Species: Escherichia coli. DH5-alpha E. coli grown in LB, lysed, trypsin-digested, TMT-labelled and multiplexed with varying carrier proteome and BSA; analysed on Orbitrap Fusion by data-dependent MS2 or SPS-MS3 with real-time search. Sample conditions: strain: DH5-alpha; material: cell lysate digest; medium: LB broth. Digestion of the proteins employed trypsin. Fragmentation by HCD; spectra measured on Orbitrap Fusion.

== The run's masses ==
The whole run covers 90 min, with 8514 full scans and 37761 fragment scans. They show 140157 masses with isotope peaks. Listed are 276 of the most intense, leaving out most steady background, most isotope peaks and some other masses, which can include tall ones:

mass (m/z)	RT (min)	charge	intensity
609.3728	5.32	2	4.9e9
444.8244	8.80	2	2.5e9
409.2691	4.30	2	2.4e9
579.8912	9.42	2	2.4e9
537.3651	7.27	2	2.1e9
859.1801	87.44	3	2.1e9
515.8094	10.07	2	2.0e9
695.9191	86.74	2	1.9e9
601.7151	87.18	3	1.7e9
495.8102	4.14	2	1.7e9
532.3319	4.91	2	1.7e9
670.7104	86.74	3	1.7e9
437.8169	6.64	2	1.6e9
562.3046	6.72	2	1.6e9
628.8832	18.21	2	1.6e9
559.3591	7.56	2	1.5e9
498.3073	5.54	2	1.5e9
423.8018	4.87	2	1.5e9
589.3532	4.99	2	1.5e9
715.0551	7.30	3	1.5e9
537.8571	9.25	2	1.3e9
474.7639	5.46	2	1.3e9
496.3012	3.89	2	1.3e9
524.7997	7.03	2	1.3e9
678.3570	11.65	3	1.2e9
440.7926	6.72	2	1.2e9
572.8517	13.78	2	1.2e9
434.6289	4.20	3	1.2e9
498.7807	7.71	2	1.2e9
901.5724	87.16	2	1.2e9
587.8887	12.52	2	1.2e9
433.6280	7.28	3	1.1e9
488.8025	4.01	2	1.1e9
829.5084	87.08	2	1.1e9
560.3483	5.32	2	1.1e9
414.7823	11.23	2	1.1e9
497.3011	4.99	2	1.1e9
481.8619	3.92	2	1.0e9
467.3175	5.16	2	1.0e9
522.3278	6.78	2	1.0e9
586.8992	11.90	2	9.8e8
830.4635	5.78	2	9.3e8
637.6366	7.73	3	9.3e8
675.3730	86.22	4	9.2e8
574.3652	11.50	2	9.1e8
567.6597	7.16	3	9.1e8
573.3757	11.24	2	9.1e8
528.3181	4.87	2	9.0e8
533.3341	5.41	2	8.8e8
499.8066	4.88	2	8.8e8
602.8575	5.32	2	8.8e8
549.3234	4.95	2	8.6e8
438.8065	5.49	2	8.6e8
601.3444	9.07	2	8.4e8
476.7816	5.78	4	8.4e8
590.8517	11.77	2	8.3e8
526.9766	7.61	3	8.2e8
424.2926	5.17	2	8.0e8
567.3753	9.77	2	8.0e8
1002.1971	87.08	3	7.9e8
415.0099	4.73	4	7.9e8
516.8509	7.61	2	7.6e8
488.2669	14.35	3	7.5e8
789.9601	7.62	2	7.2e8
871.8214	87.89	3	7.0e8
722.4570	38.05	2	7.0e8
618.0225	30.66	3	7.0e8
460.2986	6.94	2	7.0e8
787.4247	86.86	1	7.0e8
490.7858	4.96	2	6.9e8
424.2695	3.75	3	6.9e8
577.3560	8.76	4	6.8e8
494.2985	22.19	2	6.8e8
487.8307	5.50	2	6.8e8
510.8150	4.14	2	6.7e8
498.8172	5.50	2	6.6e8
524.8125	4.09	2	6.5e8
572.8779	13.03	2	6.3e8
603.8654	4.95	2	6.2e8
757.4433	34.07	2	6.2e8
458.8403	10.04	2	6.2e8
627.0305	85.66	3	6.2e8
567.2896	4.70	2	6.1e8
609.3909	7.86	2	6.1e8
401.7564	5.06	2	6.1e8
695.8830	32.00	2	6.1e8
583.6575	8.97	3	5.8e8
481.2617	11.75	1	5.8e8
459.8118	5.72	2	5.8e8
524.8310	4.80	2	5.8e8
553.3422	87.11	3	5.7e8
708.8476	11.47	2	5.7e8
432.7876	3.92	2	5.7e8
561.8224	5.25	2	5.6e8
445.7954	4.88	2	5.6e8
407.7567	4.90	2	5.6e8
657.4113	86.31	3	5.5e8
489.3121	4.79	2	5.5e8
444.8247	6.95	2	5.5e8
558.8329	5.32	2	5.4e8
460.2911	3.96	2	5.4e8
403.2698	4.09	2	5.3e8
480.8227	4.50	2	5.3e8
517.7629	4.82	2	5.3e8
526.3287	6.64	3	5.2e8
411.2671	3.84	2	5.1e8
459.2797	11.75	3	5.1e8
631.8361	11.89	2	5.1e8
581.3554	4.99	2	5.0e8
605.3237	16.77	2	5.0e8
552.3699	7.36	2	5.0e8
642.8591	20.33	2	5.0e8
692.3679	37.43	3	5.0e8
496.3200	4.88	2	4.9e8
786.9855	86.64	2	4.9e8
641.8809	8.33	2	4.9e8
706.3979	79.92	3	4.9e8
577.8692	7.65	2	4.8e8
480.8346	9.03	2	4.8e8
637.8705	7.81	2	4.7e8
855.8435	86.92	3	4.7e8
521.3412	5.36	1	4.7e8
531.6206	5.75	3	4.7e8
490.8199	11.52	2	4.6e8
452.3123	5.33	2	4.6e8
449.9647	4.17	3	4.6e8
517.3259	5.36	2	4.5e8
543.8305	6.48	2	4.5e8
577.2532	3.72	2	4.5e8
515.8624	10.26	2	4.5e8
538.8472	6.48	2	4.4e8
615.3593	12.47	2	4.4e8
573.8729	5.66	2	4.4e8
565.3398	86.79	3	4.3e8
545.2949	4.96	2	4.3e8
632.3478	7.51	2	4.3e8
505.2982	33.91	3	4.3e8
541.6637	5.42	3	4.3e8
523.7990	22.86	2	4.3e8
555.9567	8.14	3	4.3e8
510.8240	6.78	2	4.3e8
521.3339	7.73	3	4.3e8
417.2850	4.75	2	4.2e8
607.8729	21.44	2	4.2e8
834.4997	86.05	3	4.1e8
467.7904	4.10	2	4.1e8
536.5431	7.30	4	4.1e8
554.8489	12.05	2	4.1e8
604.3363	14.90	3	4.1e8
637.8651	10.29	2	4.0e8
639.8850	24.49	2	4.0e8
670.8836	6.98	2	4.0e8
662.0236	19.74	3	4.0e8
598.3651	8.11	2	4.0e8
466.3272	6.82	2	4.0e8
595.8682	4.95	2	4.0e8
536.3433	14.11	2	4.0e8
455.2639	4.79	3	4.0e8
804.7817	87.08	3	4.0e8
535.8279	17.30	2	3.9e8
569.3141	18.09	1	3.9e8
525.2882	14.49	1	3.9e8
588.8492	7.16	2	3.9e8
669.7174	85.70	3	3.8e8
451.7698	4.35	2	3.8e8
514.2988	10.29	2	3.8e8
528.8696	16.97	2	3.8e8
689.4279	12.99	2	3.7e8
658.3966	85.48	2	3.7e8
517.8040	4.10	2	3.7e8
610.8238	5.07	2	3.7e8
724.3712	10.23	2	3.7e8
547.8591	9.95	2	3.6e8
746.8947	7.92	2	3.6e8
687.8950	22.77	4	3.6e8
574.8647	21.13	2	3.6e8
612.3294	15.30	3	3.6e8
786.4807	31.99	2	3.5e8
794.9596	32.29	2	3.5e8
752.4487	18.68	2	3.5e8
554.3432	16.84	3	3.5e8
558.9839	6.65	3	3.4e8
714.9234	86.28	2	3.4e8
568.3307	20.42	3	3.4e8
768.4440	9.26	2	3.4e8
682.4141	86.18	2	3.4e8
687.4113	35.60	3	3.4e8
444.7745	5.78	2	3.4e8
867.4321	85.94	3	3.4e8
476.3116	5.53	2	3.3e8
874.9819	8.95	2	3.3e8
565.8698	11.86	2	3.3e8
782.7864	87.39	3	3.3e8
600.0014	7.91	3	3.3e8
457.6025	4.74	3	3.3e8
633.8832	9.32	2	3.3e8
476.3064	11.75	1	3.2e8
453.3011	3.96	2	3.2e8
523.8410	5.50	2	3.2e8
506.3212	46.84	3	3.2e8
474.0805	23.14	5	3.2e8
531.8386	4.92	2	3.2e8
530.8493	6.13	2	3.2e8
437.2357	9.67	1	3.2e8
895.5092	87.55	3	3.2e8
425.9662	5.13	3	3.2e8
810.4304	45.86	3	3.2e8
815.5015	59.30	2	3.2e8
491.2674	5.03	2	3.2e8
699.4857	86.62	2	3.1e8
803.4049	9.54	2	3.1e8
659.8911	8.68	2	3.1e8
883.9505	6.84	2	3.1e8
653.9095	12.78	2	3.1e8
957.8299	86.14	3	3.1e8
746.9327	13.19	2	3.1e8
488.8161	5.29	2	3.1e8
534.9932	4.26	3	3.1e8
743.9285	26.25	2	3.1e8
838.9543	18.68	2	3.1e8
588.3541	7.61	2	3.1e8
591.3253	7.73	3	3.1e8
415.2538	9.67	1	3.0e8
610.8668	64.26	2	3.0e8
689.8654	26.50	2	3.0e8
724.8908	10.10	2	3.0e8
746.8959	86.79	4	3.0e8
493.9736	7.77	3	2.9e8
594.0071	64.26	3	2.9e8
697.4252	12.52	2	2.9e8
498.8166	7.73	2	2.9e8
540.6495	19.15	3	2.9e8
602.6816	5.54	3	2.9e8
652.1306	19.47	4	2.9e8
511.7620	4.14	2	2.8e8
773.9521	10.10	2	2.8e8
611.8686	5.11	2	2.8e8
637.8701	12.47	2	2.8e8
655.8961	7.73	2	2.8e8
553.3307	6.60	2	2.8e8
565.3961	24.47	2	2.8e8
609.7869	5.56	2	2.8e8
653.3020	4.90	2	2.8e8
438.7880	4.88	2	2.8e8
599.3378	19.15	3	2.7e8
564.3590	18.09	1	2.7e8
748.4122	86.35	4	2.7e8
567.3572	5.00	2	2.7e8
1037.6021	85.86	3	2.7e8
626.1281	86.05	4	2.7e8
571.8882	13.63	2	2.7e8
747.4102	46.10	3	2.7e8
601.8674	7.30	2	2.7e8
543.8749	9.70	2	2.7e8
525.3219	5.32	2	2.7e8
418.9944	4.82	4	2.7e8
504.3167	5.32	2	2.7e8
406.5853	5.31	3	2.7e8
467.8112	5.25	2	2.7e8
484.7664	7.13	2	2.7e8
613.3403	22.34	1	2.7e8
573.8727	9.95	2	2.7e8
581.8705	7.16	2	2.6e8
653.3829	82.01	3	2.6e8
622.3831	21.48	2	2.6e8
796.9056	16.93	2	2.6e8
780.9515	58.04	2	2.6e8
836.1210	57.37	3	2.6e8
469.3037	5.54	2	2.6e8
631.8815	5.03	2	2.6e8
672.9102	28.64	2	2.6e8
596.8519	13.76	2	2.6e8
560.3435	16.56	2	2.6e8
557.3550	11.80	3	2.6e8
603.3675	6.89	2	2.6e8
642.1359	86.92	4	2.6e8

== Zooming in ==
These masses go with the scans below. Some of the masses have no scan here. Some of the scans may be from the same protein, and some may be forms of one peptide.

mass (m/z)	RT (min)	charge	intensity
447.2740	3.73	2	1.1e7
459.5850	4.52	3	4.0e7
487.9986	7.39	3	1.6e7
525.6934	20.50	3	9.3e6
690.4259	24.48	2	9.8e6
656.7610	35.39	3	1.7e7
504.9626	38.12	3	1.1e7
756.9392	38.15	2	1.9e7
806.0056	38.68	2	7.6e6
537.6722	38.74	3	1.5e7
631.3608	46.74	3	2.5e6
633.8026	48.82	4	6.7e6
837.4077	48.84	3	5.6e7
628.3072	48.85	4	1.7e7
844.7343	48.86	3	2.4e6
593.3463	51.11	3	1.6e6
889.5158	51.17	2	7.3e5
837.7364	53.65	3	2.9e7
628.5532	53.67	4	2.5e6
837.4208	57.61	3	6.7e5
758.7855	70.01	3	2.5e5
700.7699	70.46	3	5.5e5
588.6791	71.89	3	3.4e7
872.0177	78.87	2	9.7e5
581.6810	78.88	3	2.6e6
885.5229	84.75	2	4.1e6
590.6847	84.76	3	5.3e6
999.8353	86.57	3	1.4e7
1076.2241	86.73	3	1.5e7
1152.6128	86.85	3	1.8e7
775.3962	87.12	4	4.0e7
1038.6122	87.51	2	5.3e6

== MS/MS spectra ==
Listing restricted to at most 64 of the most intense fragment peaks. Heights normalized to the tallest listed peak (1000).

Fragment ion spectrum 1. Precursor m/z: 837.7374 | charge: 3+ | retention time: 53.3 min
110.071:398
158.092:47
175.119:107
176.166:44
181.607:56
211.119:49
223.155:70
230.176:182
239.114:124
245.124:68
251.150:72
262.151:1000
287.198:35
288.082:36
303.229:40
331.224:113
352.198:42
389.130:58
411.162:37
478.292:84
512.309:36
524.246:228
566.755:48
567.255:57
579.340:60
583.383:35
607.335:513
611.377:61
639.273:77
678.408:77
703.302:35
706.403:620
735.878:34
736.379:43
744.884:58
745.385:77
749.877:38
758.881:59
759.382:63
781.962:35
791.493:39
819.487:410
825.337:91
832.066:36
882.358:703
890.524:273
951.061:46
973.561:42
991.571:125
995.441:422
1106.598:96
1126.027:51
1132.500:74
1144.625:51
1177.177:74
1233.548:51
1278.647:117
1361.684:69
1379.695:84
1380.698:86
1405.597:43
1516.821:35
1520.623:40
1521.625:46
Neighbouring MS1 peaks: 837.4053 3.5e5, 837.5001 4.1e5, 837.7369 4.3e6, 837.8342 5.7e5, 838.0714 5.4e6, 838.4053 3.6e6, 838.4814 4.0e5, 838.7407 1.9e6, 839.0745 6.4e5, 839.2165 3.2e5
Sequence: [+229.1629]-TFEVLATN[+0.9840]GDTHLGGEDFDSR (very high, 99%)
Ions assigned:
110.07: Imm-H
158.09: y1-NH3+
175.12: y1+
211.12: int(TH-CO)
223.16: int(HL-CO)
239.11: int(TH)
245.12: y2-NH3+
251.15: int(HL)
262.15: y2+
288.08: int(N[+0.9840]GD)
352.20: int(THL)
389.13: int(TN[+0.9840]GD)
411.16: int(GDTH)
524.25: y4+
566.76: y10++
567.26: y10++ isotope
579.34: a3+
607.34: b3+
639.27: y5+
703.30: y13++
706.40: b4+
749.88: b12-H2O++
758.88: b12++
759.38: b12++ isotope
819.49: b5+
825.34: y7+
882.36: y8+
890.52: b6+
973.56: b7-H2O+
991.57: b7+
995.44: y9+
1106.60: b8+
1132.50: y10+
1233.55: y11+
1278.65: b10+
1361.68: b11-H2O+
1379.70: b11+
1380.70: b11+ isotope
1405.60: y13+
1520.62: y14+
1521.63: y14+ isotope

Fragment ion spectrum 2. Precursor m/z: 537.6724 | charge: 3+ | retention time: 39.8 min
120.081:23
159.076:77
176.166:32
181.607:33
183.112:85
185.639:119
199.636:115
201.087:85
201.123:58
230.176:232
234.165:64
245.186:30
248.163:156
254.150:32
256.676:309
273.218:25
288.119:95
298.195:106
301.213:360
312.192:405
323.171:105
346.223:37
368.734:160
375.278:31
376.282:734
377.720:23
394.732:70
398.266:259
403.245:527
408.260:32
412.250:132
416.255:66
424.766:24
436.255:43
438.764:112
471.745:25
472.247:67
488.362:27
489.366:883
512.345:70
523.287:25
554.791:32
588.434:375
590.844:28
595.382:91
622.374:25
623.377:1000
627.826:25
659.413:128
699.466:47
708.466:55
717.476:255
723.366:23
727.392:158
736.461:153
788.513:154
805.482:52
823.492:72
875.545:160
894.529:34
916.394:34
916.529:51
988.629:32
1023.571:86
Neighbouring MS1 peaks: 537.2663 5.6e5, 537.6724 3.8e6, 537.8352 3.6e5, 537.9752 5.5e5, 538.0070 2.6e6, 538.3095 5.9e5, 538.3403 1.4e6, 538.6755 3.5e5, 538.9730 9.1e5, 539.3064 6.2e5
Sequence: [+229.1629]-APPQISAEVLK[+229.1629] (very high, 99%)
Ions assigned:
159.08: int(SA)
183.11: int(IS-H2O)
201.09: int(AE)
201.12: int(IS)
245.19: y2++
273.22: a1+
288.12: int(SAE)
301.21: b1+
323.17: int(PPQ)
376.28: y1+
398.27: b2+
489.37: y2+
588.43: y3+
595.38: a4+
623.38: b4+
699.47: y4-H2O+
708.47: a5+
717.48: y4+
736.46: b5+
788.51: y5+
805.48: b6-H2O+
823.49: b6+
875.55: y6+
894.53: b7+
988.63: y7+
1023.57: b8+

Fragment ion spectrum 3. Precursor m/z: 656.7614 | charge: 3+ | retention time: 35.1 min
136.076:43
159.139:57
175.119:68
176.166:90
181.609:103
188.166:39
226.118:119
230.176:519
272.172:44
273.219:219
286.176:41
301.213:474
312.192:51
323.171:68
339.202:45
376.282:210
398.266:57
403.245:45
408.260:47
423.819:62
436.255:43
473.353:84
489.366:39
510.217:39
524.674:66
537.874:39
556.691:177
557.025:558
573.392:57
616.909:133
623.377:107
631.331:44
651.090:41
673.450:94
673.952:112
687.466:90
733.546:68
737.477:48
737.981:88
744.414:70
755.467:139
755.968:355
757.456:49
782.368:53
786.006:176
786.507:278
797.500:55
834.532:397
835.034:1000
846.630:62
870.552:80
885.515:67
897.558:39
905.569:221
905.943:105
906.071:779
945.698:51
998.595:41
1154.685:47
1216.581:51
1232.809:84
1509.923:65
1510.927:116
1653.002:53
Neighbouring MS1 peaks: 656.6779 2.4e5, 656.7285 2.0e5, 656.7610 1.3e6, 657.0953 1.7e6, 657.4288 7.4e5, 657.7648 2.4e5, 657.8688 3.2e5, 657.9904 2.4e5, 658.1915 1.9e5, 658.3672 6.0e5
Against scan 2, this peptide measures about 357.27 Da heavier. Recurring here: scan 2's b1+, b2+, b4+ and y1+. Shifted by that mass, divided by the ion's charge: scan 2's y2+ to 846.63 (y3+ here), y2++ to 423.82 (y3++ here), y3+ to 945.70 (y4+ here), y6+ to 1232.81 (y7+ here).
Sequence: [+229.1629]-APPQISAEVLK[+229.1629]K[+229.1629] (very high, 99%)
Ions assigned:
273.22: a1+
301.21: b1+
376.28: y1+
398.27: b2+
423.82: y3++
473.35: y4++
537.87: y5++
556.69: y11+++
573.39: y6++
616.91: y7++
623.38: b4+
651.09: precursor-NH3+++
673.45: y8++
673.95: y8++ isotope
733.55: y2+
737.48: y9++
786.01: y10++
786.51: y10++ isotope
834.53: y11++
846.63: y3+
945.70: y4+
1232.81: y7+

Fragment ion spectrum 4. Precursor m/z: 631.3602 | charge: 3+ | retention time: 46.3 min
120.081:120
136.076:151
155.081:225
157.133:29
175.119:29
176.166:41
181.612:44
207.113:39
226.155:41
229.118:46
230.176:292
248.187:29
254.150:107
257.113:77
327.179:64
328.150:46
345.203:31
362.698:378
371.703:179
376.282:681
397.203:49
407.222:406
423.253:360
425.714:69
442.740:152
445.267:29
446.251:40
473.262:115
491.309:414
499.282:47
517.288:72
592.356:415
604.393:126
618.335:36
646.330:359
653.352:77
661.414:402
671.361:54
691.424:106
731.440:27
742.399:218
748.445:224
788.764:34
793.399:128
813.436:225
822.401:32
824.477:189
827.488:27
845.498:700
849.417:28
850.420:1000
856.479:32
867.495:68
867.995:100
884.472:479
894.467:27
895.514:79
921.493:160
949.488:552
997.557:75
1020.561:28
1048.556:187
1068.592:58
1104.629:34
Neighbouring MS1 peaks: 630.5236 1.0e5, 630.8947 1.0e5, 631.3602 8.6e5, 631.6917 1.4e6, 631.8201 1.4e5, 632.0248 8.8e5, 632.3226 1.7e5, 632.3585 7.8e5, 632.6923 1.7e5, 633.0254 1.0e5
Sequence: [+229.1629]-NEPTAAALAYGLDK[+229.1629] (very high, 99%)
Ions assigned:
136.08: Imm-Y
328.15: int(EPT)
376.28: y1+
445.27: a2+
473.26: b2+
491.31: y2+
604.39: y3+
653.35: b4-H2O+
661.41: y4+
671.36: b4+
742.40: b5+
813.44: b6+
824.48: y5+
856.48: a7+
884.47: b7+
895.51: y6+
997.56: b8+
1068.59: b9+

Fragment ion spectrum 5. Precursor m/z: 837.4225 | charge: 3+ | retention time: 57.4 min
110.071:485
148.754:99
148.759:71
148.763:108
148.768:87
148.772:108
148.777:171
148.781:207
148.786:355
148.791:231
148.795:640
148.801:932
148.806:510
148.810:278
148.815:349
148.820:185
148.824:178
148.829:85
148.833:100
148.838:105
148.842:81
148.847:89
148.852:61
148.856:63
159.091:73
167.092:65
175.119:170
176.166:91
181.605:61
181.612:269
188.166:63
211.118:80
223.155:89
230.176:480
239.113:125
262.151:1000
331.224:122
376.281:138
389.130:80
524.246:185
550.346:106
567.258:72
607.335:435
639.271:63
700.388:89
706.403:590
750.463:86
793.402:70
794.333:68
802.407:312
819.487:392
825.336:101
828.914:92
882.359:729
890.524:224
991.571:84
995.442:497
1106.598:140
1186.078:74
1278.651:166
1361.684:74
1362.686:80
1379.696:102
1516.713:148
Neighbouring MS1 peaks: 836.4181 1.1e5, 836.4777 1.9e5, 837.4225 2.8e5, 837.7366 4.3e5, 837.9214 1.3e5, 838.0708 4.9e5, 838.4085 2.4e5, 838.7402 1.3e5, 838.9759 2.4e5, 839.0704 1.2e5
Compared with scan 1, this peptide measures about 0.94 Da lighter. Shared peaks include that scan's b7+, y1+, y2+, y4+, y5+, y7+, y8+ and y9+.
Sequence: [+229.1629]-TFEVLATNGDTHLGGEDFDSR (high, 90%)
Ions assigned:
110.07: Imm-H
175.12: y1+
262.15: y2+
331.22: b1+
524.25: y4+
607.34: b3+
639.27: y5+
706.40: b4+
819.49: b5+
825.34: y7+
882.36: y8+
890.52: b6+
991.57: b7+
995.44: y9+
1361.68: b11-NH3+
1362.69: b11-NH3+ isotope

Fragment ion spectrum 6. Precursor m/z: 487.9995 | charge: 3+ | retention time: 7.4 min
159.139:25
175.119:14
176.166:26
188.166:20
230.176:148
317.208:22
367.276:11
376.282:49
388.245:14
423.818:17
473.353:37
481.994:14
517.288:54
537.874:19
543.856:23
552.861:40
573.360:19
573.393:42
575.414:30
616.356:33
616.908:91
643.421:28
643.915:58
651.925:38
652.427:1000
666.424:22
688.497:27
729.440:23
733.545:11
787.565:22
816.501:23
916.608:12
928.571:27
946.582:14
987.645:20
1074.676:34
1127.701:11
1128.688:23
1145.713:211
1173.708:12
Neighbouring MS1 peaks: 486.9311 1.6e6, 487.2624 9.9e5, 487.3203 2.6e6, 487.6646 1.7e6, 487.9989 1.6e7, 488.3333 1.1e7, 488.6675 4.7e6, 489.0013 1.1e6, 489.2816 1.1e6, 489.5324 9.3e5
Against scan 3, the neutral mass is about 506.29 Da lighter. Recurring here: that scan's y1+, y2+, y3++, y4++, y5++ and y6++.
Sequence: [+229.1629]-SAEVLK[+229.1629]K[+229.1629] (high, 90%)
Ions assigned:
317.21: b1+
367.28: y2++
376.28: y1+
388.25: b2+
423.82: y3++
473.35: y4++
481.99: precursor-H2O+++
517.29: b3+
537.87: y5++
543.86: b6++
573.39: y6++
616.36: b4+
729.44: b5+
733.55: y2+

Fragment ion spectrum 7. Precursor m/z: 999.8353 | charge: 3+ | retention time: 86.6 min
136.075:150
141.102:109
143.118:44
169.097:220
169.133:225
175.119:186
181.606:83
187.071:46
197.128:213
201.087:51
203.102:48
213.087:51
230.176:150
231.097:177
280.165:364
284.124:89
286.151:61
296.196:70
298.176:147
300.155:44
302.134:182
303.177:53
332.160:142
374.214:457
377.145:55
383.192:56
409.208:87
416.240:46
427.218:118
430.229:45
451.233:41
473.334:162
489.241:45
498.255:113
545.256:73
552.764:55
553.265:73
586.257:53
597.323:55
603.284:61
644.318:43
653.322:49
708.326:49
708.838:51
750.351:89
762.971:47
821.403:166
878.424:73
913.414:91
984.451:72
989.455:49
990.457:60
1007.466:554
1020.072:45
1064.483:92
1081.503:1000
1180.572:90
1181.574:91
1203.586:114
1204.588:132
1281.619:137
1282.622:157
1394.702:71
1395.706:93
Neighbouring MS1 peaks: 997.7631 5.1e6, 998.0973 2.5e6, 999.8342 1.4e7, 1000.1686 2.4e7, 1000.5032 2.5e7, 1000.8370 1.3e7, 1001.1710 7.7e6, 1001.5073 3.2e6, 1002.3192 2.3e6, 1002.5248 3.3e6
Sequence: [+229.1629]-AEDYLGEPVTEAVITVPAYFNDAQR (high, 90%)
Ions assigned:
136.08: Imm-Y
175.12: y1+
280.17: int(PVT-H2O)
284.12: int(GEP)
286.15: y2-NH3+
298.18: int(PVT)
300.16: int(LGE)
302.13: int(TEA)
303.18: y2+
332.16: int(PAY)
374.21: y3+
377.15: int(FND)
383.19: int(GEPV)
427.22: int(EPVT)
489.24: y4+
498.26: int(PVTEA)
586.26: y5-NH3+
597.32: int(PVTEAV)
603.28: y5+
750.35: y6+
913.41: y7+
984.45: y8+
1064.48: y9-NH3+
1081.50: y9+
1180.57: y10+
1181.57: y10+ isotope
1281.62: y11+
1282.62: y11+ isotope
1394.70: y12+
1395.71: y12+ isotope

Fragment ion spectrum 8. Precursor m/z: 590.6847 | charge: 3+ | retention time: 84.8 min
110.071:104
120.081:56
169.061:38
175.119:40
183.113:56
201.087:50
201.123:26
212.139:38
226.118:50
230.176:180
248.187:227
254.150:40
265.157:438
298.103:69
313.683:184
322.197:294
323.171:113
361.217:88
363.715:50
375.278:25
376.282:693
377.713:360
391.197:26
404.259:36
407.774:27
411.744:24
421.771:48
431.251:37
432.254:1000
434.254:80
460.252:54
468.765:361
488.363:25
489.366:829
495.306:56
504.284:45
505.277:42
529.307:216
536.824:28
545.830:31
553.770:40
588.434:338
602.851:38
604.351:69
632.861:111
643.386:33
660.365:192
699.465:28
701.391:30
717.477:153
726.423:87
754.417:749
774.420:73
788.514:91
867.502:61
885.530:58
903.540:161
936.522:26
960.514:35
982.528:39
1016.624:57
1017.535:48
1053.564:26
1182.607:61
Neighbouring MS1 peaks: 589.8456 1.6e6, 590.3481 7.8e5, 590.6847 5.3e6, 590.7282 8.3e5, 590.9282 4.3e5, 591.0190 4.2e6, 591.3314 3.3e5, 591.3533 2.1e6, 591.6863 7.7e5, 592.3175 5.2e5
Compared with scan 2, this peptide measures about 159.04 Da heavier. The peaks in common include scan 2's y1+, y2+, y3+, y4+ and y5+. Moved by the same mass: scan 2's b6+ to 982.53 (b7+ here), b7+ to 1053.56 (b8+ here), b8+ to 1182.61 (b9+ here).
Sequence: [+229.1629]-MAPPQIS[+27.9949]AEVLK[+229.1629] (high, 90%)
Ions assigned:
201.09: int(AE)
226.12: int(PQ)
323.17: int(PPQ)
361.22: b1+
376.28: y1+
404.26: a2+
432.25: b2+
489.37: y2+
529.31: b3+
588.43: y3+
699.47: y4-H2O+
717.48: y4+
726.42: a5+
754.42: b5+
788.51: y5+
867.50: b6+
885.53: y6-H2O+
903.54: y6+
982.53: b7+
1016.62: y7+
1053.56: b8+
1182.61: b9+

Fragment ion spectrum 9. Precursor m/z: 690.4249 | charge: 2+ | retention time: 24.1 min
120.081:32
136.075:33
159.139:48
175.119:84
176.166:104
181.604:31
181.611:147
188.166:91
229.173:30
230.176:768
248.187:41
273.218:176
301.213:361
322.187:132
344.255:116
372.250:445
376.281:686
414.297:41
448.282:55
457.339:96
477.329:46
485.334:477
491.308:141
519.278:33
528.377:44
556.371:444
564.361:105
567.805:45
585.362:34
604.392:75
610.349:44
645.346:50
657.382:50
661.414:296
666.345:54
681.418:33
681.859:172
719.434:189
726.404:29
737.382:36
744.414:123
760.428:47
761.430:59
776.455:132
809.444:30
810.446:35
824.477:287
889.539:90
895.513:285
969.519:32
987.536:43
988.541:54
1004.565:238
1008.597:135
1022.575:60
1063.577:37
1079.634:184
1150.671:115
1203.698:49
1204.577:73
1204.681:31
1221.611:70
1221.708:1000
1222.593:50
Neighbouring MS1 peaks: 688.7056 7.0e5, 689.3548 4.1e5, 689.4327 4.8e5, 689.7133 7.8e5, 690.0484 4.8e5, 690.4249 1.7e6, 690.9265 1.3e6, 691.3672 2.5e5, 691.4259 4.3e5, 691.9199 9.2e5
Against scan 4, this peptide measures about 512.22 Da lighter. Shared peaks include that scan's y1+, y2+, y3+, y4+, y5+ and y6+. Shifted by that mass: that scan's b6+ to 301.21 (b1+ here), b7+ to 372.25 (b2+ here), b8+ to 485.33 (b3+ here), b9+ to 556.37 (b4+ here).
Sequence: [+229.1629]-AALAYGLDK[+229.1629] (very high, 99%)
Ions assigned:
136.08: Imm-Y
273.22: a1+
301.21: b1+
344.26: a2+
372.25: b2+
376.28: y1+
457.34: a3+
485.33: b3+
491.31: y2+
528.38: a4+
556.37: b4+
604.39: y3+
661.41: y4+
681.42: precursor-H2O++
719.43: b5+
776.46: b6+
824.48: y5+
889.54: b7+
895.51: y6+
1004.57: b8+
1008.60: y7+
1079.63: y8+

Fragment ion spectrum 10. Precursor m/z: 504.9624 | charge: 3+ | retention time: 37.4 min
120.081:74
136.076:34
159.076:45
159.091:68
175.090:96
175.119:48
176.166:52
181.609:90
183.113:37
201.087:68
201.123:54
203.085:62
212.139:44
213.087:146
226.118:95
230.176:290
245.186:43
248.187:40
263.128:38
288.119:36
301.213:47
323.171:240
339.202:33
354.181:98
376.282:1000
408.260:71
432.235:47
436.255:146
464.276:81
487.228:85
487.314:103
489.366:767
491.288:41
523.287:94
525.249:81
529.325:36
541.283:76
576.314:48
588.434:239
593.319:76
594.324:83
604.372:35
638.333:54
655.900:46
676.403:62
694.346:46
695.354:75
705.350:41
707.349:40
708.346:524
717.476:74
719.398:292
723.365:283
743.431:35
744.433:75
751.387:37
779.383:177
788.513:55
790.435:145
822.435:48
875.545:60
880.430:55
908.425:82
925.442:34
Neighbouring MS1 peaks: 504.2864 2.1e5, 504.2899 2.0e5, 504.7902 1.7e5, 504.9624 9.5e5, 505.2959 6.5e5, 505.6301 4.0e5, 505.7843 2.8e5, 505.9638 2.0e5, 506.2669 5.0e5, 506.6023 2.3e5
Against scan 2, this peptide measures about 98.13 Da lighter. The peaks in common include scan 2's y1+, y2+, y2++, y3+, y4+, y5+ and y6+. Moved by the same mass: that scan's b1+ to 203.09 (b2+ here), b4+ to 525.25 (b5+ here), b5+ to 638.33 (b6+ here), b8+ to 925.44 (b9+ here).
Sequence: MAPPQISAEVLK[+229.1629] (very high, 99%)
Ions assigned:
159.08: int(SA)
175.09: a2+
183.11: int(IS-H2O)
201.09: int(AE)
201.12: int(IS)
203.09: b2+
226.12: int(PQ)
245.19: y2++
288.12: int(SAE)
323.17: int(PPQ)
339.20: int(PQI)
376.28: y1+
436.26: int(PPQI)
489.37: y2+
523.29: int(PPQIS)
525.25: b5+
588.43: y3+
594.32: int(PPQISA)
638.33: b6+
655.90: y10++
707.35: b7-H2O+
708.35: b7-NH3+
717.48: y4+
779.38: b8-NH3+
788.51: y5+
875.55: y6+
908.43: b9-NH3+
925.44: b9+

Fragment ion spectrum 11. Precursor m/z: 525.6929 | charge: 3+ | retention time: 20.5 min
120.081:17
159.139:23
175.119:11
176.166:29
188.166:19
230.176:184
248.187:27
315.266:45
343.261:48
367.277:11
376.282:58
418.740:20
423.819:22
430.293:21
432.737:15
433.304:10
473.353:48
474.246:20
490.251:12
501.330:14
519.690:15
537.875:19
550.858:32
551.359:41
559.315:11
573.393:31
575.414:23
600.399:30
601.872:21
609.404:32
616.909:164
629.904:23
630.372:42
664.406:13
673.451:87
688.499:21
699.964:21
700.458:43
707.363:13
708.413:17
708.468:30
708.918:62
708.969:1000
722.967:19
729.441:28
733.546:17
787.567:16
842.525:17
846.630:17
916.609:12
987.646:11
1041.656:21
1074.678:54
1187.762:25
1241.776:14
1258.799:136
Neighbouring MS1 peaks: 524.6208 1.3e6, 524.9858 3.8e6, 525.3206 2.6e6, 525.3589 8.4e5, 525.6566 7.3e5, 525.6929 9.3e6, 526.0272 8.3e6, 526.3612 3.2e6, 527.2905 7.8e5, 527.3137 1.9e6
Relative to scan 6, the neutral mass is about 113.08 Da heavier. Shared peaks include that scan's y1+, y2+, y2++, y3++, y4++, y5++ and y6++. Shifted by that mass: scan 6's b1+ to 430.29 (b2+ here), b2+ to 501.33 (b3+ here), b3+ to 630.37 (b4+ here), b4+ to 729.44 (b5+ here), b5+ to 842.53 (b6+ here).
Sequence: [+229.1629]-ISAEVLK[+229.1629]K[+229.1629] (very high, 99%)
Ions assigned:
315.27: a1+
343.26: b1+
367.28: y2++
376.28: y1+
423.82: y3++
430.29: b2+
473.35: y4++
501.33: b3+
519.69: precursor-H2O+++
537.88: y5++
573.39: y6++
600.40: b7++
616.91: y7++
630.37: b4+
729.44: b5+
733.55: y2+
842.53: b6+
846.63: y3+

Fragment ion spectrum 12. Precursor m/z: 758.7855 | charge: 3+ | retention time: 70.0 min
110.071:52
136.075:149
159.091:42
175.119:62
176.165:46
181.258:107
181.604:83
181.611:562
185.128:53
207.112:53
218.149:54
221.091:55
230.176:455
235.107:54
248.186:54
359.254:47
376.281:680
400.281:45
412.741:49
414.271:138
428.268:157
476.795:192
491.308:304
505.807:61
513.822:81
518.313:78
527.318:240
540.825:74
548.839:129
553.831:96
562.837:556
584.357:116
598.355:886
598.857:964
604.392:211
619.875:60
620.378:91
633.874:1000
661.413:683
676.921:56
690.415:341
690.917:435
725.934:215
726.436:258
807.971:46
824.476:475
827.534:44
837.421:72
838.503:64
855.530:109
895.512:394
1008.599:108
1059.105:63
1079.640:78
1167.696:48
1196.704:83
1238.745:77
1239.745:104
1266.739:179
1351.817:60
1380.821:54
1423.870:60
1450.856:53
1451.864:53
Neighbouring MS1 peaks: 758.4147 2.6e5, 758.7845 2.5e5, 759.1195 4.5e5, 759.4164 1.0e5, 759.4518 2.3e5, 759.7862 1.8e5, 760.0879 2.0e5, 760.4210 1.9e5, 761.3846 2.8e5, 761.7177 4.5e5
Relative to scan 4, the neutral mass is about 382.28 Da heavier. Recurring here: scan 4's y1+, y2+, y3+, y4+, y5+ and y6+. Shifted by that mass: scan 4's b2+ to 855.53 (b5+ here), b7+ to 1266.74 (b10+ here), b9+ to 1450.86 (b12+ here).
Sequence: [+229.1629]-RIINEPTAAALAYGLDK[+229.1629] (very high, 99%)
Ions assigned:
136.08: Imm-Y
185.13: int(AL)
207.11: int(AY-CO)
221.09: int(YG)
235.11: int(AY)
359.25: y1-NH3+
376.28: y1+
412.74: y5++
428.27: b5++
476.80: b6++
491.31: y2+
518.31: b7-H2O++
527.32: b7++
553.83: b8-H2O++
562.84: b8++
598.36: b9++
598.86: b9++ isotope
604.39: y3+
633.87: b10++
661.41: y4+
690.42: b11++
690.92: b11++ isotope
725.93: b12++
726.44: b12++ isotope
824.48: y5+
827.53: a5+
838.50: b5-NH3+
855.53: b5+
895.51: y6+
1008.60: y7+
1079.64: y8+
1238.75: a10+
1239.75: a10+ isotope
1266.74: b10+
1450.86: b12+
1451.86: b12+ isotope

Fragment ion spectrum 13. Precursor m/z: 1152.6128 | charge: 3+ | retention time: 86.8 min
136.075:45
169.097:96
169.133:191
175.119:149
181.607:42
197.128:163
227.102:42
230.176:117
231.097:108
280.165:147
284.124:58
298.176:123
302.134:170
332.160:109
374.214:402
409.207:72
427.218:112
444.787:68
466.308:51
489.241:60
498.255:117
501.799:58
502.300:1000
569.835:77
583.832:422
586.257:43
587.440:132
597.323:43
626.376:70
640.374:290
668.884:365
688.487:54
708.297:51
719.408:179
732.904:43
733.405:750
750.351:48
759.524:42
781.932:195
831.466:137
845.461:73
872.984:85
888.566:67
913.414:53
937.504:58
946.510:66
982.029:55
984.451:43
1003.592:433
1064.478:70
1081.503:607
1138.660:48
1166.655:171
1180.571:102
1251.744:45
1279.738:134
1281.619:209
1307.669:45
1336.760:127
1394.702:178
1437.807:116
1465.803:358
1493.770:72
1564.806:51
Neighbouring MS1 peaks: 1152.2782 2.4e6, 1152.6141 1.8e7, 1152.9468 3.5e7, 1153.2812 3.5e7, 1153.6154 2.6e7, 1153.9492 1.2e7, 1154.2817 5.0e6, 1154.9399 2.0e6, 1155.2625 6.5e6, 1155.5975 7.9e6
Compared with scan 7, this peptide measures about 458.33 Da heavier. The peaks in common include that scan's y4+, y6+, y7+, y8+, y9+, y10+, y11+ and y12+.
Sequence: [+229.1629]-K[+229.1629]TAEDYLGEPVTEAVITVPAYFNDAQR (very high, 99%)
Ions assigned:
136.08: Imm-Y
169.10: int(PA)
169.13: int(PV-CO)
175.12: y1+
197.13: int(PV)
227.10: int(EP)
231.10: int(TE)
280.17: int(PVT-H2O)
284.12: int(GEP)
298.18: int(PVT)
302.13: int(TAE)
332.16: int(PAY)
374.21: y3+
427.22: int(EPVT)
444.79: b4++
489.24: y4+
498.26: int(PVTEA)
502.30: b5++
583.83: b6++
586.26: y5-NH3+
587.44: b1+
640.37: b7++
668.88: b8++
688.49: b2+
733.41: b9++
750.35: y6+
759.52: b3+
781.93: b10++
831.47: b11++
872.98: b12-H2O++
888.57: b4+
913.41: y7+
937.50: b13-H2O++
946.51: b13++
982.03: b14++
984.45: y8+
1003.59: b5+
1064.48: y9-NH3+
1081.50: y9+
1138.66: a6+
1166.66: b6+
1180.57: y10+
1251.74: a7+
1279.74: b7+
1281.62: y11+
1336.76: b8+
1394.70: y12+
1437.81: a9+
1465.80: b9+
1493.77: y13+
1564.81: y14+

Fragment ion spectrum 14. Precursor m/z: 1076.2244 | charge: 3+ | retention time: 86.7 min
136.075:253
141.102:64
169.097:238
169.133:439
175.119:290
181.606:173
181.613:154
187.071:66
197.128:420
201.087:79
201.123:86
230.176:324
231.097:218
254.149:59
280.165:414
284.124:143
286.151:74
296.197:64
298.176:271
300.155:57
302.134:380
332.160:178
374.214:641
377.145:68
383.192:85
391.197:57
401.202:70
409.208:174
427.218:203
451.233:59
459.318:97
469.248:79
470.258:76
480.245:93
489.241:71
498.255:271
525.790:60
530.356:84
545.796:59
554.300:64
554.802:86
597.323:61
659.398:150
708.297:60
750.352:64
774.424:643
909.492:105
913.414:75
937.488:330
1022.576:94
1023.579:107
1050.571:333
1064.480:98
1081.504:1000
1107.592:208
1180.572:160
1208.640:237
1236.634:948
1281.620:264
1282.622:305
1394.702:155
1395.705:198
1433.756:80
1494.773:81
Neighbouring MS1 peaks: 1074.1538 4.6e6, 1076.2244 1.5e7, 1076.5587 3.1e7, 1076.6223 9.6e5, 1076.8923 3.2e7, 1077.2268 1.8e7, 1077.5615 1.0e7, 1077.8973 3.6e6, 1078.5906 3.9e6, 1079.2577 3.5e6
Relative to scan 13, the neutral mass is about 229.17 Da lighter. The peaks in common include that scan's y3+, y4+, y6+, y7+, y9+, y10+, y11+ and y12+. Shifted by that mass: that scan's b2+ to 459.32, b3+ to 530.36, b4+ to 659.40, b5+ to 774.42, b6+ to 937.49.
Sequence: K[+229.1629]TAEDYLGEPVTEAVITVPAYFNDAQR (high, 95%)
Ions assigned:
136.08: Imm-Y
141.10: int(PA-CO)
169.10: int(PA)
169.13: int(PV-CO)
175.12: y1+
187.07: int(GE)
197.13: int(PV)
201.09: int(AE)
201.12: int(VT)
231.10: int(TE)
280.17: int(PVT-H2O)
284.12: int(GEP)
286.15: y2-NH3+
298.18: int(PVT)
300.16: int(LGE)
302.13: int(TAE)
332.16: int(PAY)
374.21: y3+
377.15: int(FND)
383.19: int(GEPV)
401.20: int(VTEA)
427.22: int(EPVT)
459.32: b2+
469.25: b6++
489.24: y4+
498.26: int(PVTEA)
525.79: b7++
530.36: b3+
554.30: b8++
554.80: b8++ isotope
597.32: int(PVTEAV)
659.40: b4+
708.30: int(PAYFND)
750.35: y6+
774.42: b5+
909.49: a6+
913.41: y7+
937.49: b6+
1022.58: a7+
1023.58: a7+ isotope
1050.57: b7+
1064.48: y9-NH3+
1081.50: y9+
1107.59: b8+
1180.57: y10+
1208.64: a9+
1236.63: b9+
1281.62: y11+
1282.62: y11+ isotope
1394.70: y12+
1395.71: y12+ isotope

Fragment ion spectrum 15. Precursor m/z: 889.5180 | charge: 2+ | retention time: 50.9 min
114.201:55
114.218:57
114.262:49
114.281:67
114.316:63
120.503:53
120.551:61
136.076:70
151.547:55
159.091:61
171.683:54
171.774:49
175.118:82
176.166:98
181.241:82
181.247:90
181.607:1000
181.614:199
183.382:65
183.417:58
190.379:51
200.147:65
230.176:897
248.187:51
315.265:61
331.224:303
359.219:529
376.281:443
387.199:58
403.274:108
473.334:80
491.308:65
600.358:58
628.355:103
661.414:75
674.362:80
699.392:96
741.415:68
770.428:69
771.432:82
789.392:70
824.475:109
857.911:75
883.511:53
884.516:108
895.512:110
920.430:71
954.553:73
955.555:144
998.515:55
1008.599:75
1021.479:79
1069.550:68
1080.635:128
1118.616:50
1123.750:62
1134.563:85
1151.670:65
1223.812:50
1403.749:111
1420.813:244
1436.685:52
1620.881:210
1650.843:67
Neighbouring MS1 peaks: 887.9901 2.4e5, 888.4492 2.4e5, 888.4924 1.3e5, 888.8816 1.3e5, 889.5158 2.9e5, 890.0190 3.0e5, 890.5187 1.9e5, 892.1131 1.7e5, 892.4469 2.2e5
Against scan 4, this peptide measures about 114.04 Da lighter. Shared peaks include scan 4's y1+, y2+, y4+, y5+ and y6+. Moved by the same mass: scan 4's b2+ to 359.22 (b1+ here), b5+ to 628.36 (b4+ here), b6+ to 699.39 (b5+ here), b7+ to 770.43 (b6+ here), b8+ to 883.51 (b7+ here).
Sequence: [+229.1629]-EPTAAALAYGLDK[+229.1629] (very high, 99%)
Ions assigned:
136.08: Imm-Y
331.22: a1+
359.22: b1+
376.28: y1+
491.31: y2+
600.36: a4+
628.36: b4+
661.41: y4+
699.39: b5+
770.43: b6+
824.48: y5+
883.51: b7+
895.51: y6+
954.55: b8+
1008.60: y7+

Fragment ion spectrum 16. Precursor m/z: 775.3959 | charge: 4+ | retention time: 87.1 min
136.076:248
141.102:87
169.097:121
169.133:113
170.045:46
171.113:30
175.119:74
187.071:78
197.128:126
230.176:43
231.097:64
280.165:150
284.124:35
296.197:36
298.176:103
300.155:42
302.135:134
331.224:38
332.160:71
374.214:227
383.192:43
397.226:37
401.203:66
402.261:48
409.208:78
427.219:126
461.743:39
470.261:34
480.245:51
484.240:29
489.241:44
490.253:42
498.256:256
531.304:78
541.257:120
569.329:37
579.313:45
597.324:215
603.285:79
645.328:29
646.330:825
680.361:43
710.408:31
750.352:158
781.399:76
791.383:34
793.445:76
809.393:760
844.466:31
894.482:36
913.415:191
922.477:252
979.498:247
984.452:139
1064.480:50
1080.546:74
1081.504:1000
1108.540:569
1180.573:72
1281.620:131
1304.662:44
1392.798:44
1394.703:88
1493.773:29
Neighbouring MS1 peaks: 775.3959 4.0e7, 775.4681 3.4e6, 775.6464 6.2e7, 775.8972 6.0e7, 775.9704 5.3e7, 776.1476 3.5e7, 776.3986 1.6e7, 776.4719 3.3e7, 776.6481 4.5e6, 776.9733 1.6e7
Relative to scan 7, the neutral mass is about 101.07 Da heavier. Shared peaks include that scan's y5+, y6+, y7+, y8+, y9+, y10+, y11+ and y12+.
Sequence: [+229.1629]-TAEDYLGEPVTEAVITVPAYFNDAQR (very high, 99%)
Ions assigned:
136.08: Imm-Y
141.10: int(PA-CO)
169.10: int(PA)
169.13: int(PV-CO)
171.11: int(LG)
175.12: y1+
187.07: int(GE)
197.13: int(PV)
231.10: int(TE)
280.17: int(PVT-H2O)
284.12: int(GEP)
298.18: int(PVT)
300.16: int(LGE)
302.14: int(TEA)
332.16: int(PAY)
374.21: y3+
383.19: int(GEPV)
401.20: int(VTEA)
427.22: int(EPVT)
489.24: y4+
498.26: int(PVTEA)
531.30: b3+
541.26: y9++
597.32: int(PVTEAV)
603.29: y5+
646.33: b4+
750.35: y6+
791.38: b5-H2O+
809.39: b5+
894.48: a6+
913.42: y7+
922.48: b6+
979.50: b7+
984.45: y8+
1064.48: y9-NH3+
1080.55: a8+
1081.50: y9+
1108.54: b8+
1180.57: y10+
1281.62: y11+
1304.66: b10+
1394.70: y12+
1493.77: y13+

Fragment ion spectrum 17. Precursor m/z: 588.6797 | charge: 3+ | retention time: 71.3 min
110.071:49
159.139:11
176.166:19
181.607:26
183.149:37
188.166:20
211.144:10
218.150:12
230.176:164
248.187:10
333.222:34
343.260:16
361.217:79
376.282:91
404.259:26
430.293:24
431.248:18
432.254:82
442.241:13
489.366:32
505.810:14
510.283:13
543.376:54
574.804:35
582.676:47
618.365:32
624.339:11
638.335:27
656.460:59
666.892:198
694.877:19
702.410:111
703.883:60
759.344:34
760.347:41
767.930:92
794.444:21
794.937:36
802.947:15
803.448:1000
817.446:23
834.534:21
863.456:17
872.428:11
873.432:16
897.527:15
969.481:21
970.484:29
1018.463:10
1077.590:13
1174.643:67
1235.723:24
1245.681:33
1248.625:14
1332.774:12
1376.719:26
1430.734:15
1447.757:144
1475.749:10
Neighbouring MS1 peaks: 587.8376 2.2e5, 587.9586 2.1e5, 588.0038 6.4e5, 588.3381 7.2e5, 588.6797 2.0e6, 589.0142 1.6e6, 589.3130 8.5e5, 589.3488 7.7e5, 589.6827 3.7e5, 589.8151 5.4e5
Relative to scan 8, this peptide measures about 6.02 Da lighter. The peaks in common include that scan's b1+, b2+, y1+ and y2+. Moved by the same mass: that scan's y6+ to 897.53.
Sequence: [+229.1629]-MAPPQISAEVLK[+229.1629] with a sodium ion in place of a proton (+21.982 Da); the site is not settled (high, 90%)
Ions assigned:
333.22: a1+
361.22: b1+
376.28: y1+
404.26: a2+
432.25: b2+
489.37: y2+
505.81: y7++
582.68: precursor-H2O+++
618.37: y9++
666.89: y10++
702.41: y11++
897.53: y6+
1235.72: y9+
1332.77: y10+

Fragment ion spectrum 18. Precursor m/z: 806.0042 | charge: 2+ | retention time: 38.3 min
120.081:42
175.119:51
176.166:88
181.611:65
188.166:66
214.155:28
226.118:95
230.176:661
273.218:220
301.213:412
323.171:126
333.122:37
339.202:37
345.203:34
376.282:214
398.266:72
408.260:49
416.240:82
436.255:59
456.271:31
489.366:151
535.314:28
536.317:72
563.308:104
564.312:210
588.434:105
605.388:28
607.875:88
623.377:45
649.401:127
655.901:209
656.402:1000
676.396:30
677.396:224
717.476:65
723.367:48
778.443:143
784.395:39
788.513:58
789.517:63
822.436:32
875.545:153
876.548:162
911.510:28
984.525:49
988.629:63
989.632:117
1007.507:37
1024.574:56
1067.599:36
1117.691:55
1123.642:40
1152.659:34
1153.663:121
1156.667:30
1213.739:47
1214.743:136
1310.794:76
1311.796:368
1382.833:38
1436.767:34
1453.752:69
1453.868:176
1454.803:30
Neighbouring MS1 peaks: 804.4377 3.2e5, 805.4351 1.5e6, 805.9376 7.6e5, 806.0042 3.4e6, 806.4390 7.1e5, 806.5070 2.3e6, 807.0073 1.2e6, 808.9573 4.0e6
Same neutral mass as scan 2, in a different charge state, but 2 min earlier. The peaks in common include scan 2's b4+, y1+, y2+, y3+, y4+, y5+, y6+ and y7+.
Sequence: [+229.1629]-APPQISAEVLK[+229.1629] (very high, 99%)
Ions assigned:
273.22: a1+
301.21: b1+
323.17: int(PPQ)
339.20: int(PQI)
376.28: y1+
398.27: b2+
489.37: y2+
588.43: y3+
623.38: b4+
655.90: y10++
717.48: y4+
788.51: y5+
875.55: y6+
876.55: y6+ isotope
988.63: y7+
1213.74: y9+
1310.79: y10+

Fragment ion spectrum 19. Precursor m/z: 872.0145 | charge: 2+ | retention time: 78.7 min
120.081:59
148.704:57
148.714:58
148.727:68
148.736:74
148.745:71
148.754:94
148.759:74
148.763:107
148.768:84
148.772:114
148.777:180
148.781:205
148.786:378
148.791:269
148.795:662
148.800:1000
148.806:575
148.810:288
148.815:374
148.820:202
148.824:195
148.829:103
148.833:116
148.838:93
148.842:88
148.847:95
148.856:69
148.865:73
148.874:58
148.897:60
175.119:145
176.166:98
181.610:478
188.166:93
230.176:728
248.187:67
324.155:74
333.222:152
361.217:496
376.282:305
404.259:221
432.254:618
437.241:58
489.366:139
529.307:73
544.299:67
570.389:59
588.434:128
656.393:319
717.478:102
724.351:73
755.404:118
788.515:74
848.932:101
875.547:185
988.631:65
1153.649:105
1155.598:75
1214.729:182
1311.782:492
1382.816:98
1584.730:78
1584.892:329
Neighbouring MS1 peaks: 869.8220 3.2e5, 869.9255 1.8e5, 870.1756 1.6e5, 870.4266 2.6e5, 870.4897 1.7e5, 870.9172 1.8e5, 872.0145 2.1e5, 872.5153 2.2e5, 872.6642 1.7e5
Against scan 10, this peptide measures about 230.15 Da heavier. Shared peaks include scan 10's y1+, y2+, y3+, y4+, y5+ and y6+. Shifted by that mass: scan 10's b5+ to 755.40, b9+ to 1155.60.
Sequence: [+229.1629]-MAPPQ[+0.9840]ISAEVLK[+229.1629] (very high, 98%)
Ions assigned:
333.22: a1+
361.22: b1+
376.28: y1+
404.26: a2+
432.25: b2+
437.24: int(PPQ[+0.9840]I)
489.37: y2+
529.31: b3+
588.43: y3+
656.39: y10++
717.48: y4+
755.40: b5+
788.52: y5+
875.55: y6+
988.63: y7+
1155.60: b9+
1214.73: y9+
1311.78: y10+
1382.82: y11+

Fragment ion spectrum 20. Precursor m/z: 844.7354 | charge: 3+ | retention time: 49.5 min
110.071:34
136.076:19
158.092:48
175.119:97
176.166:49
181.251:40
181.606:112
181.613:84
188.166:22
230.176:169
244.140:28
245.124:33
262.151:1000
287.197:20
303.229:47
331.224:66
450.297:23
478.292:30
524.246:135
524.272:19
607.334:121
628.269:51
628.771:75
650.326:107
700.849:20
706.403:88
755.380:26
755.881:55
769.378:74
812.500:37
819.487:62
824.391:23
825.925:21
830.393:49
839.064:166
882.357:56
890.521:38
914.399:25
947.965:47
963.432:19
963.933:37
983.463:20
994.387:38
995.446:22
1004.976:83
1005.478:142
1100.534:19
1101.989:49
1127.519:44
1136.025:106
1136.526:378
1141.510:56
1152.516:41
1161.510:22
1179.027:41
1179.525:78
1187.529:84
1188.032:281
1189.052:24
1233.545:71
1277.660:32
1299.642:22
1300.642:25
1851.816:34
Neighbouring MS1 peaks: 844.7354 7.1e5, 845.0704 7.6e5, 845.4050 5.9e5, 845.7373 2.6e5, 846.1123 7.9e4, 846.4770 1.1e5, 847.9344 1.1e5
Relative to scan 5, the neutral mass is about 21.94 Da heavier. Shared peaks include that scan's b4+, b5+, b6+, y1+, y2+, y4+, y8+ and y9+.
Sequence: [+229.1629]-TFEVLATNGDTHLGGEDFDSR + a sodium ion in place of a proton (+21.982 Da) (site open) (high, 90%)
Ions assigned:
110.07: Imm-H
158.09: y1-NH3+
175.12: y1+
244.14: y2-H2O+
245.12: y2-NH3+
262.15: y2+
303.23: a1+
331.22: b1+
450.30: a2+
478.29: b2+
524.25: y4+
607.33: b3+
706.40: b4+
769.38: b12++
819.49: b5+
825.93: b13++
839.06: precursor-NH3+++
882.36: y8+
890.52: b6+
963.43: y18++
963.93: y18++ isotope
995.45: y9+
1004.98: b17++
1005.48: b17++ isotope
1127.52: b19-NH3++
1136.03: b19++
1179.53: b20++
1233.55: y11+
1299.64: b10+
1300.64: b10+ isotope

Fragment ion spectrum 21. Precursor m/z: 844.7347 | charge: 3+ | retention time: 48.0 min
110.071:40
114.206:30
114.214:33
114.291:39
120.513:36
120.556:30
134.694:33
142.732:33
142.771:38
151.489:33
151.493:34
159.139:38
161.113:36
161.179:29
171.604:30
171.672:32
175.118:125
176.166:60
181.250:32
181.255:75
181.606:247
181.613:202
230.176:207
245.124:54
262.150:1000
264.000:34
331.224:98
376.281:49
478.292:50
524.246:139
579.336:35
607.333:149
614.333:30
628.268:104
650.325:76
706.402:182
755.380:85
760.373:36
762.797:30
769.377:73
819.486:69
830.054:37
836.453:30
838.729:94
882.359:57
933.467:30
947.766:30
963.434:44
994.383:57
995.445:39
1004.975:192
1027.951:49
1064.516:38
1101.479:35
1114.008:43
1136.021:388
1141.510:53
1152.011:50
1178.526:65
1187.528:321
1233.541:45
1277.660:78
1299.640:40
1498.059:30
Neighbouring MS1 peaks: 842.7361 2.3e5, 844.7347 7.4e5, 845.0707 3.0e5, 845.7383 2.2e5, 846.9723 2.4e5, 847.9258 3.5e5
Same precursor as scan 20, but 2 min earlier. Recurring here: scan 20's b19++, y1+, y2+, y4+, y8+, y9+, y11+ and y18++.
Sequence: [+229.1629]-TFEVLATNGDTHLGGEDFDSR with a sodium ion in place of a proton (+21.982 Da); the site is not settled (high, 90%)
Ions assigned:
110.07: Imm-H
175.12: y1+
245.12: y2-NH3+
262.15: y2+
331.22: b1+
478.29: b2+
524.25: y4+
579.34: a3+
607.33: b3+
706.40: b4+
760.37: b12-H2O++
762.80: y14-NH3++
769.38: b12++
819.49: b5+
838.73: precursor-H2O+++
882.36: y8+
963.43: y18++
995.45: y9+
1004.98: b17++
1027.95: y19++
1101.48: y20++
1136.02: b19++
1233.54: y11+
1299.64: b10+

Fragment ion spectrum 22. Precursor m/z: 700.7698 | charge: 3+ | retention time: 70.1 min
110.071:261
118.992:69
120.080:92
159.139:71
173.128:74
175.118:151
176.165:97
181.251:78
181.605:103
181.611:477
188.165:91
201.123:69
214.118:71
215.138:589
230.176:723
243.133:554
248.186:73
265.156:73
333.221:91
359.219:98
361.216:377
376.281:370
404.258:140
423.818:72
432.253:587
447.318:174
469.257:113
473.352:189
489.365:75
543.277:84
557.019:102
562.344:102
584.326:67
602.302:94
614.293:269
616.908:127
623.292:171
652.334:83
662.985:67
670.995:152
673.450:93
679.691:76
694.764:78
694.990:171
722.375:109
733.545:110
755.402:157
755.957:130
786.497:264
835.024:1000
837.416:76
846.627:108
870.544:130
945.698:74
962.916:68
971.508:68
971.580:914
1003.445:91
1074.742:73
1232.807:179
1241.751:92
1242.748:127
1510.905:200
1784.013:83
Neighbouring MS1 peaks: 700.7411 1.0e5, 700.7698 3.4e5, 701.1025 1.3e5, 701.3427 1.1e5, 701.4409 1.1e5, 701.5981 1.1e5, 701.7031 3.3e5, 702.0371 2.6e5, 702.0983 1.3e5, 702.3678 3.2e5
Relative to scan 19, the neutral mass is about 357.27 Da heavier. Shared peaks include that scan's b1+, b2+, b5+ and y1+. Shifted by that mass, divided by the ion's charge: that scan's y2+ to 846.63 (y3+ here), y3+ to 945.70 (y4+ here), y4+ to 1074.74 (y5+ here), y6+ to 1232.81 (y7+ here), y10++ to 835.02 (y11++ here).
Sequence: [+229.1629]-MAPPQ[+0.9840]ISAEVLK[+229.1629]K[+229.1629] (very high, 98%)
Ions assigned:
333.22: a1+
361.22: b1+
376.28: y1+
404.26: a2+
423.82: y3++
432.25: b2+
473.35: y4++
557.02: y11+++
616.91: y7++
673.45: y8++
694.76: precursor-H2O+++
733.55: y2+
755.40: b5+
786.50: y10++
835.02: y11++
846.63: y3+
870.54: y12++
945.70: y4+
1074.74: y5+
1232.81: y7+

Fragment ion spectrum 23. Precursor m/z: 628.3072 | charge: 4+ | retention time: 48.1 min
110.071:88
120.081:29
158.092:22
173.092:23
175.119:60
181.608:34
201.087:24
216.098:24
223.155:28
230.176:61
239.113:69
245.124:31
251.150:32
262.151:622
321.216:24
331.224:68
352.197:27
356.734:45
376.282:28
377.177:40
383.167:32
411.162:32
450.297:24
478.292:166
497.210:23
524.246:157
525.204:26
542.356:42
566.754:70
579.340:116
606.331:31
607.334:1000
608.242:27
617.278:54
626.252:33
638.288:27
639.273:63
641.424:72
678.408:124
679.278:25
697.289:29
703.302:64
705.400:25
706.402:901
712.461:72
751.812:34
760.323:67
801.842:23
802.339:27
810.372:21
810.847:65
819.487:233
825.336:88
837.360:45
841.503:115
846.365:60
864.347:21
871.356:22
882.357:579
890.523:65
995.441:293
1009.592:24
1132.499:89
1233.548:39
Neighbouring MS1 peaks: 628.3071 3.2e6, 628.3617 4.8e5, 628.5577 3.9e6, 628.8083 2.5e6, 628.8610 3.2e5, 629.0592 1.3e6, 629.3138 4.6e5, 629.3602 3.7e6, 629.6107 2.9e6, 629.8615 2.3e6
The same neutral mass as scan 5, at another charge, but 9 min earlier. The peaks in common include scan 5's b6+, y1+, y2+, y4+, y5+, y7+, y8+ and y9+.
Sequence: [+229.1629]-TFEVLATNGDTHLGGEDFDSR (very high, 99%)
Ions assigned:
110.07: Imm-H
120.08: Imm-F
158.09: y1-NH3+
173.09: int(AT)
175.12: y1+
216.10: int(TN)
223.16: int(HL-CO)
239.11: int(TH)
245.12: y2-NH3+
251.15: int(HL)
262.15: y2+
352.20: int(THL)
377.18: y3+
411.16: int(GDTH)
524.25: y4+
566.75: y10++
607.33: b3+
617.28: y11++
639.27: y5+
703.30: y13++
706.40: b4+
751.81: y14-NH3++
760.32: y14++
801.84: y15-H2O++
802.34: y15-NH3++
810.85: y15++
819.49: b5+
825.34: y7+
837.36: y16-H2O++
846.37: y16++
864.35: y8-H2O+
882.36: y8+
890.52: b6+
995.44: y9+
1132.50: y10+
1233.55: y11+

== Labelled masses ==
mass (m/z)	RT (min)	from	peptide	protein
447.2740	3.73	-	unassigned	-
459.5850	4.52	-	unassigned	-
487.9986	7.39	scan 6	[+229.1629]-SAEVLK[+229.1629]K[+229.1629]	dnaK
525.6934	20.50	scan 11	[+229.1629]-ISAEVLK[+229.1629]K[+229.1629]	dnaK
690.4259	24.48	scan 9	[+229.1629]-AALAYGLDK[+229.1629]	dnaK
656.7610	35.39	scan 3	[+229.1629]-APPQISAEVLK[+229.1629]K[+229.1629]	dnaK
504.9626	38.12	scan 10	MAPPQISAEVLK[+229.1629]	dnaK
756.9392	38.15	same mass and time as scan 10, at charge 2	MAPPQISAEVLK[+229.1629]	dnaK
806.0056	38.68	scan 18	[+229.1629]-APPQISAEVLK[+229.1629]	dnaK
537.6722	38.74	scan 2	[+229.1629]-APPQISAEVLK[+229.1629]	dnaK
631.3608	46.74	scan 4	[+229.1629]-NEPTAAALAYGLDK[+229.1629]	dnaK
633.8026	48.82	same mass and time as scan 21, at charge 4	[+229.1629]-TFEVLATNGDTHLGGEDFDSR + a sodium ion in place of a proton (+21.982 Da) (site open)	dnaK
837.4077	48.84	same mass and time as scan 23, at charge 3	[+229.1629]-TFEVLATNGDTHLGGEDFDSR	dnaK
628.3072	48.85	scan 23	[+229.1629]-TFEVLATNGDTHLGGEDFDSR	dnaK
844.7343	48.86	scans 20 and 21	[+229.1629]-TFEVLATNGDTHLGGEDFDSR plus a sodium ion in place of a proton (+21.982 Da), site not determined	dnaK
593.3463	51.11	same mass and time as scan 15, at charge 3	[+229.1629]-EPTAAALAYGLDK[+229.1629]	dnaK
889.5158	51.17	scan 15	[+229.1629]-EPTAAALAYGLDK[+229.1629]	dnaK
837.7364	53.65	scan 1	[+229.1629]-TFEVLATN[+0.9840]GDTHLGGEDFDSR	dnaK
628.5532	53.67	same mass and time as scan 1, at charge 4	[+229.1629]-TFEVLATN[+0.9840]GDTHLGGEDFDSR	dnaK
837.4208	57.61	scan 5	[+229.1629]-TFEVLATNGDTHLGGEDFDSR	dnaK
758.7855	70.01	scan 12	[+229.1629]-RIINEPTAAALAYGLDK[+229.1629]	dnaK
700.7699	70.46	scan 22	[+229.1629]-MAPPQ[+0.9840]ISAEVLK[+229.1629]K[+229.1629]	dnaK
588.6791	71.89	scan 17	[+229.1629]-MAPPQISAEVLK[+229.1629], carrying a sodium ion in place of a proton (+21.982 Da) at an undetermined site	dnaK
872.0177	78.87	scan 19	[+229.1629]-MAPPQ[+0.9840]ISAEVLK[+229.1629]	dnaK
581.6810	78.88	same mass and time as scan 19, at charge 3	[+229.1629]-MAPPQ[+0.9840]ISAEVLK[+229.1629]	dnaK
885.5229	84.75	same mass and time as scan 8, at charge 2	[+229.1629]-MAPPQIS[+27.9949]AEVLK[+229.1629]	dnaK
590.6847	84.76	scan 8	[+229.1629]-MAPPQIS[+27.9949]AEVLK[+229.1629]	dnaK
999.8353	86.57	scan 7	[+229.1629]-AEDYLGEPVTEAVITVPAYFNDAQR	dnaK
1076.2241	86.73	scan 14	K[+229.1629]TAEDYLGEPVTEAVITVPAYFNDAQR	dnaK
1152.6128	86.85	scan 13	[+229.1629]-K[+229.1629]TAEDYLGEPVTEAVITVPAYFNDAQR	dnaK
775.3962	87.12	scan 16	[+229.1629]-TAEDYLGEPVTEAVITVPAYFNDAQR	dnaK
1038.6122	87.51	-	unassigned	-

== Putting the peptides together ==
- Scans 1, 2, 3, 4, 5, 6, 7, 8, 9, 10, 11, 12, 13, 14, 15, 16, 17, 18, 19, 20, 21, 22 and 23: 14 peptides of Chaperone protein DnaK (dnaK, P0A6Z0). These scans cover residues 110-122, 125-151, 167-183 and 215-235 of its 638 residues.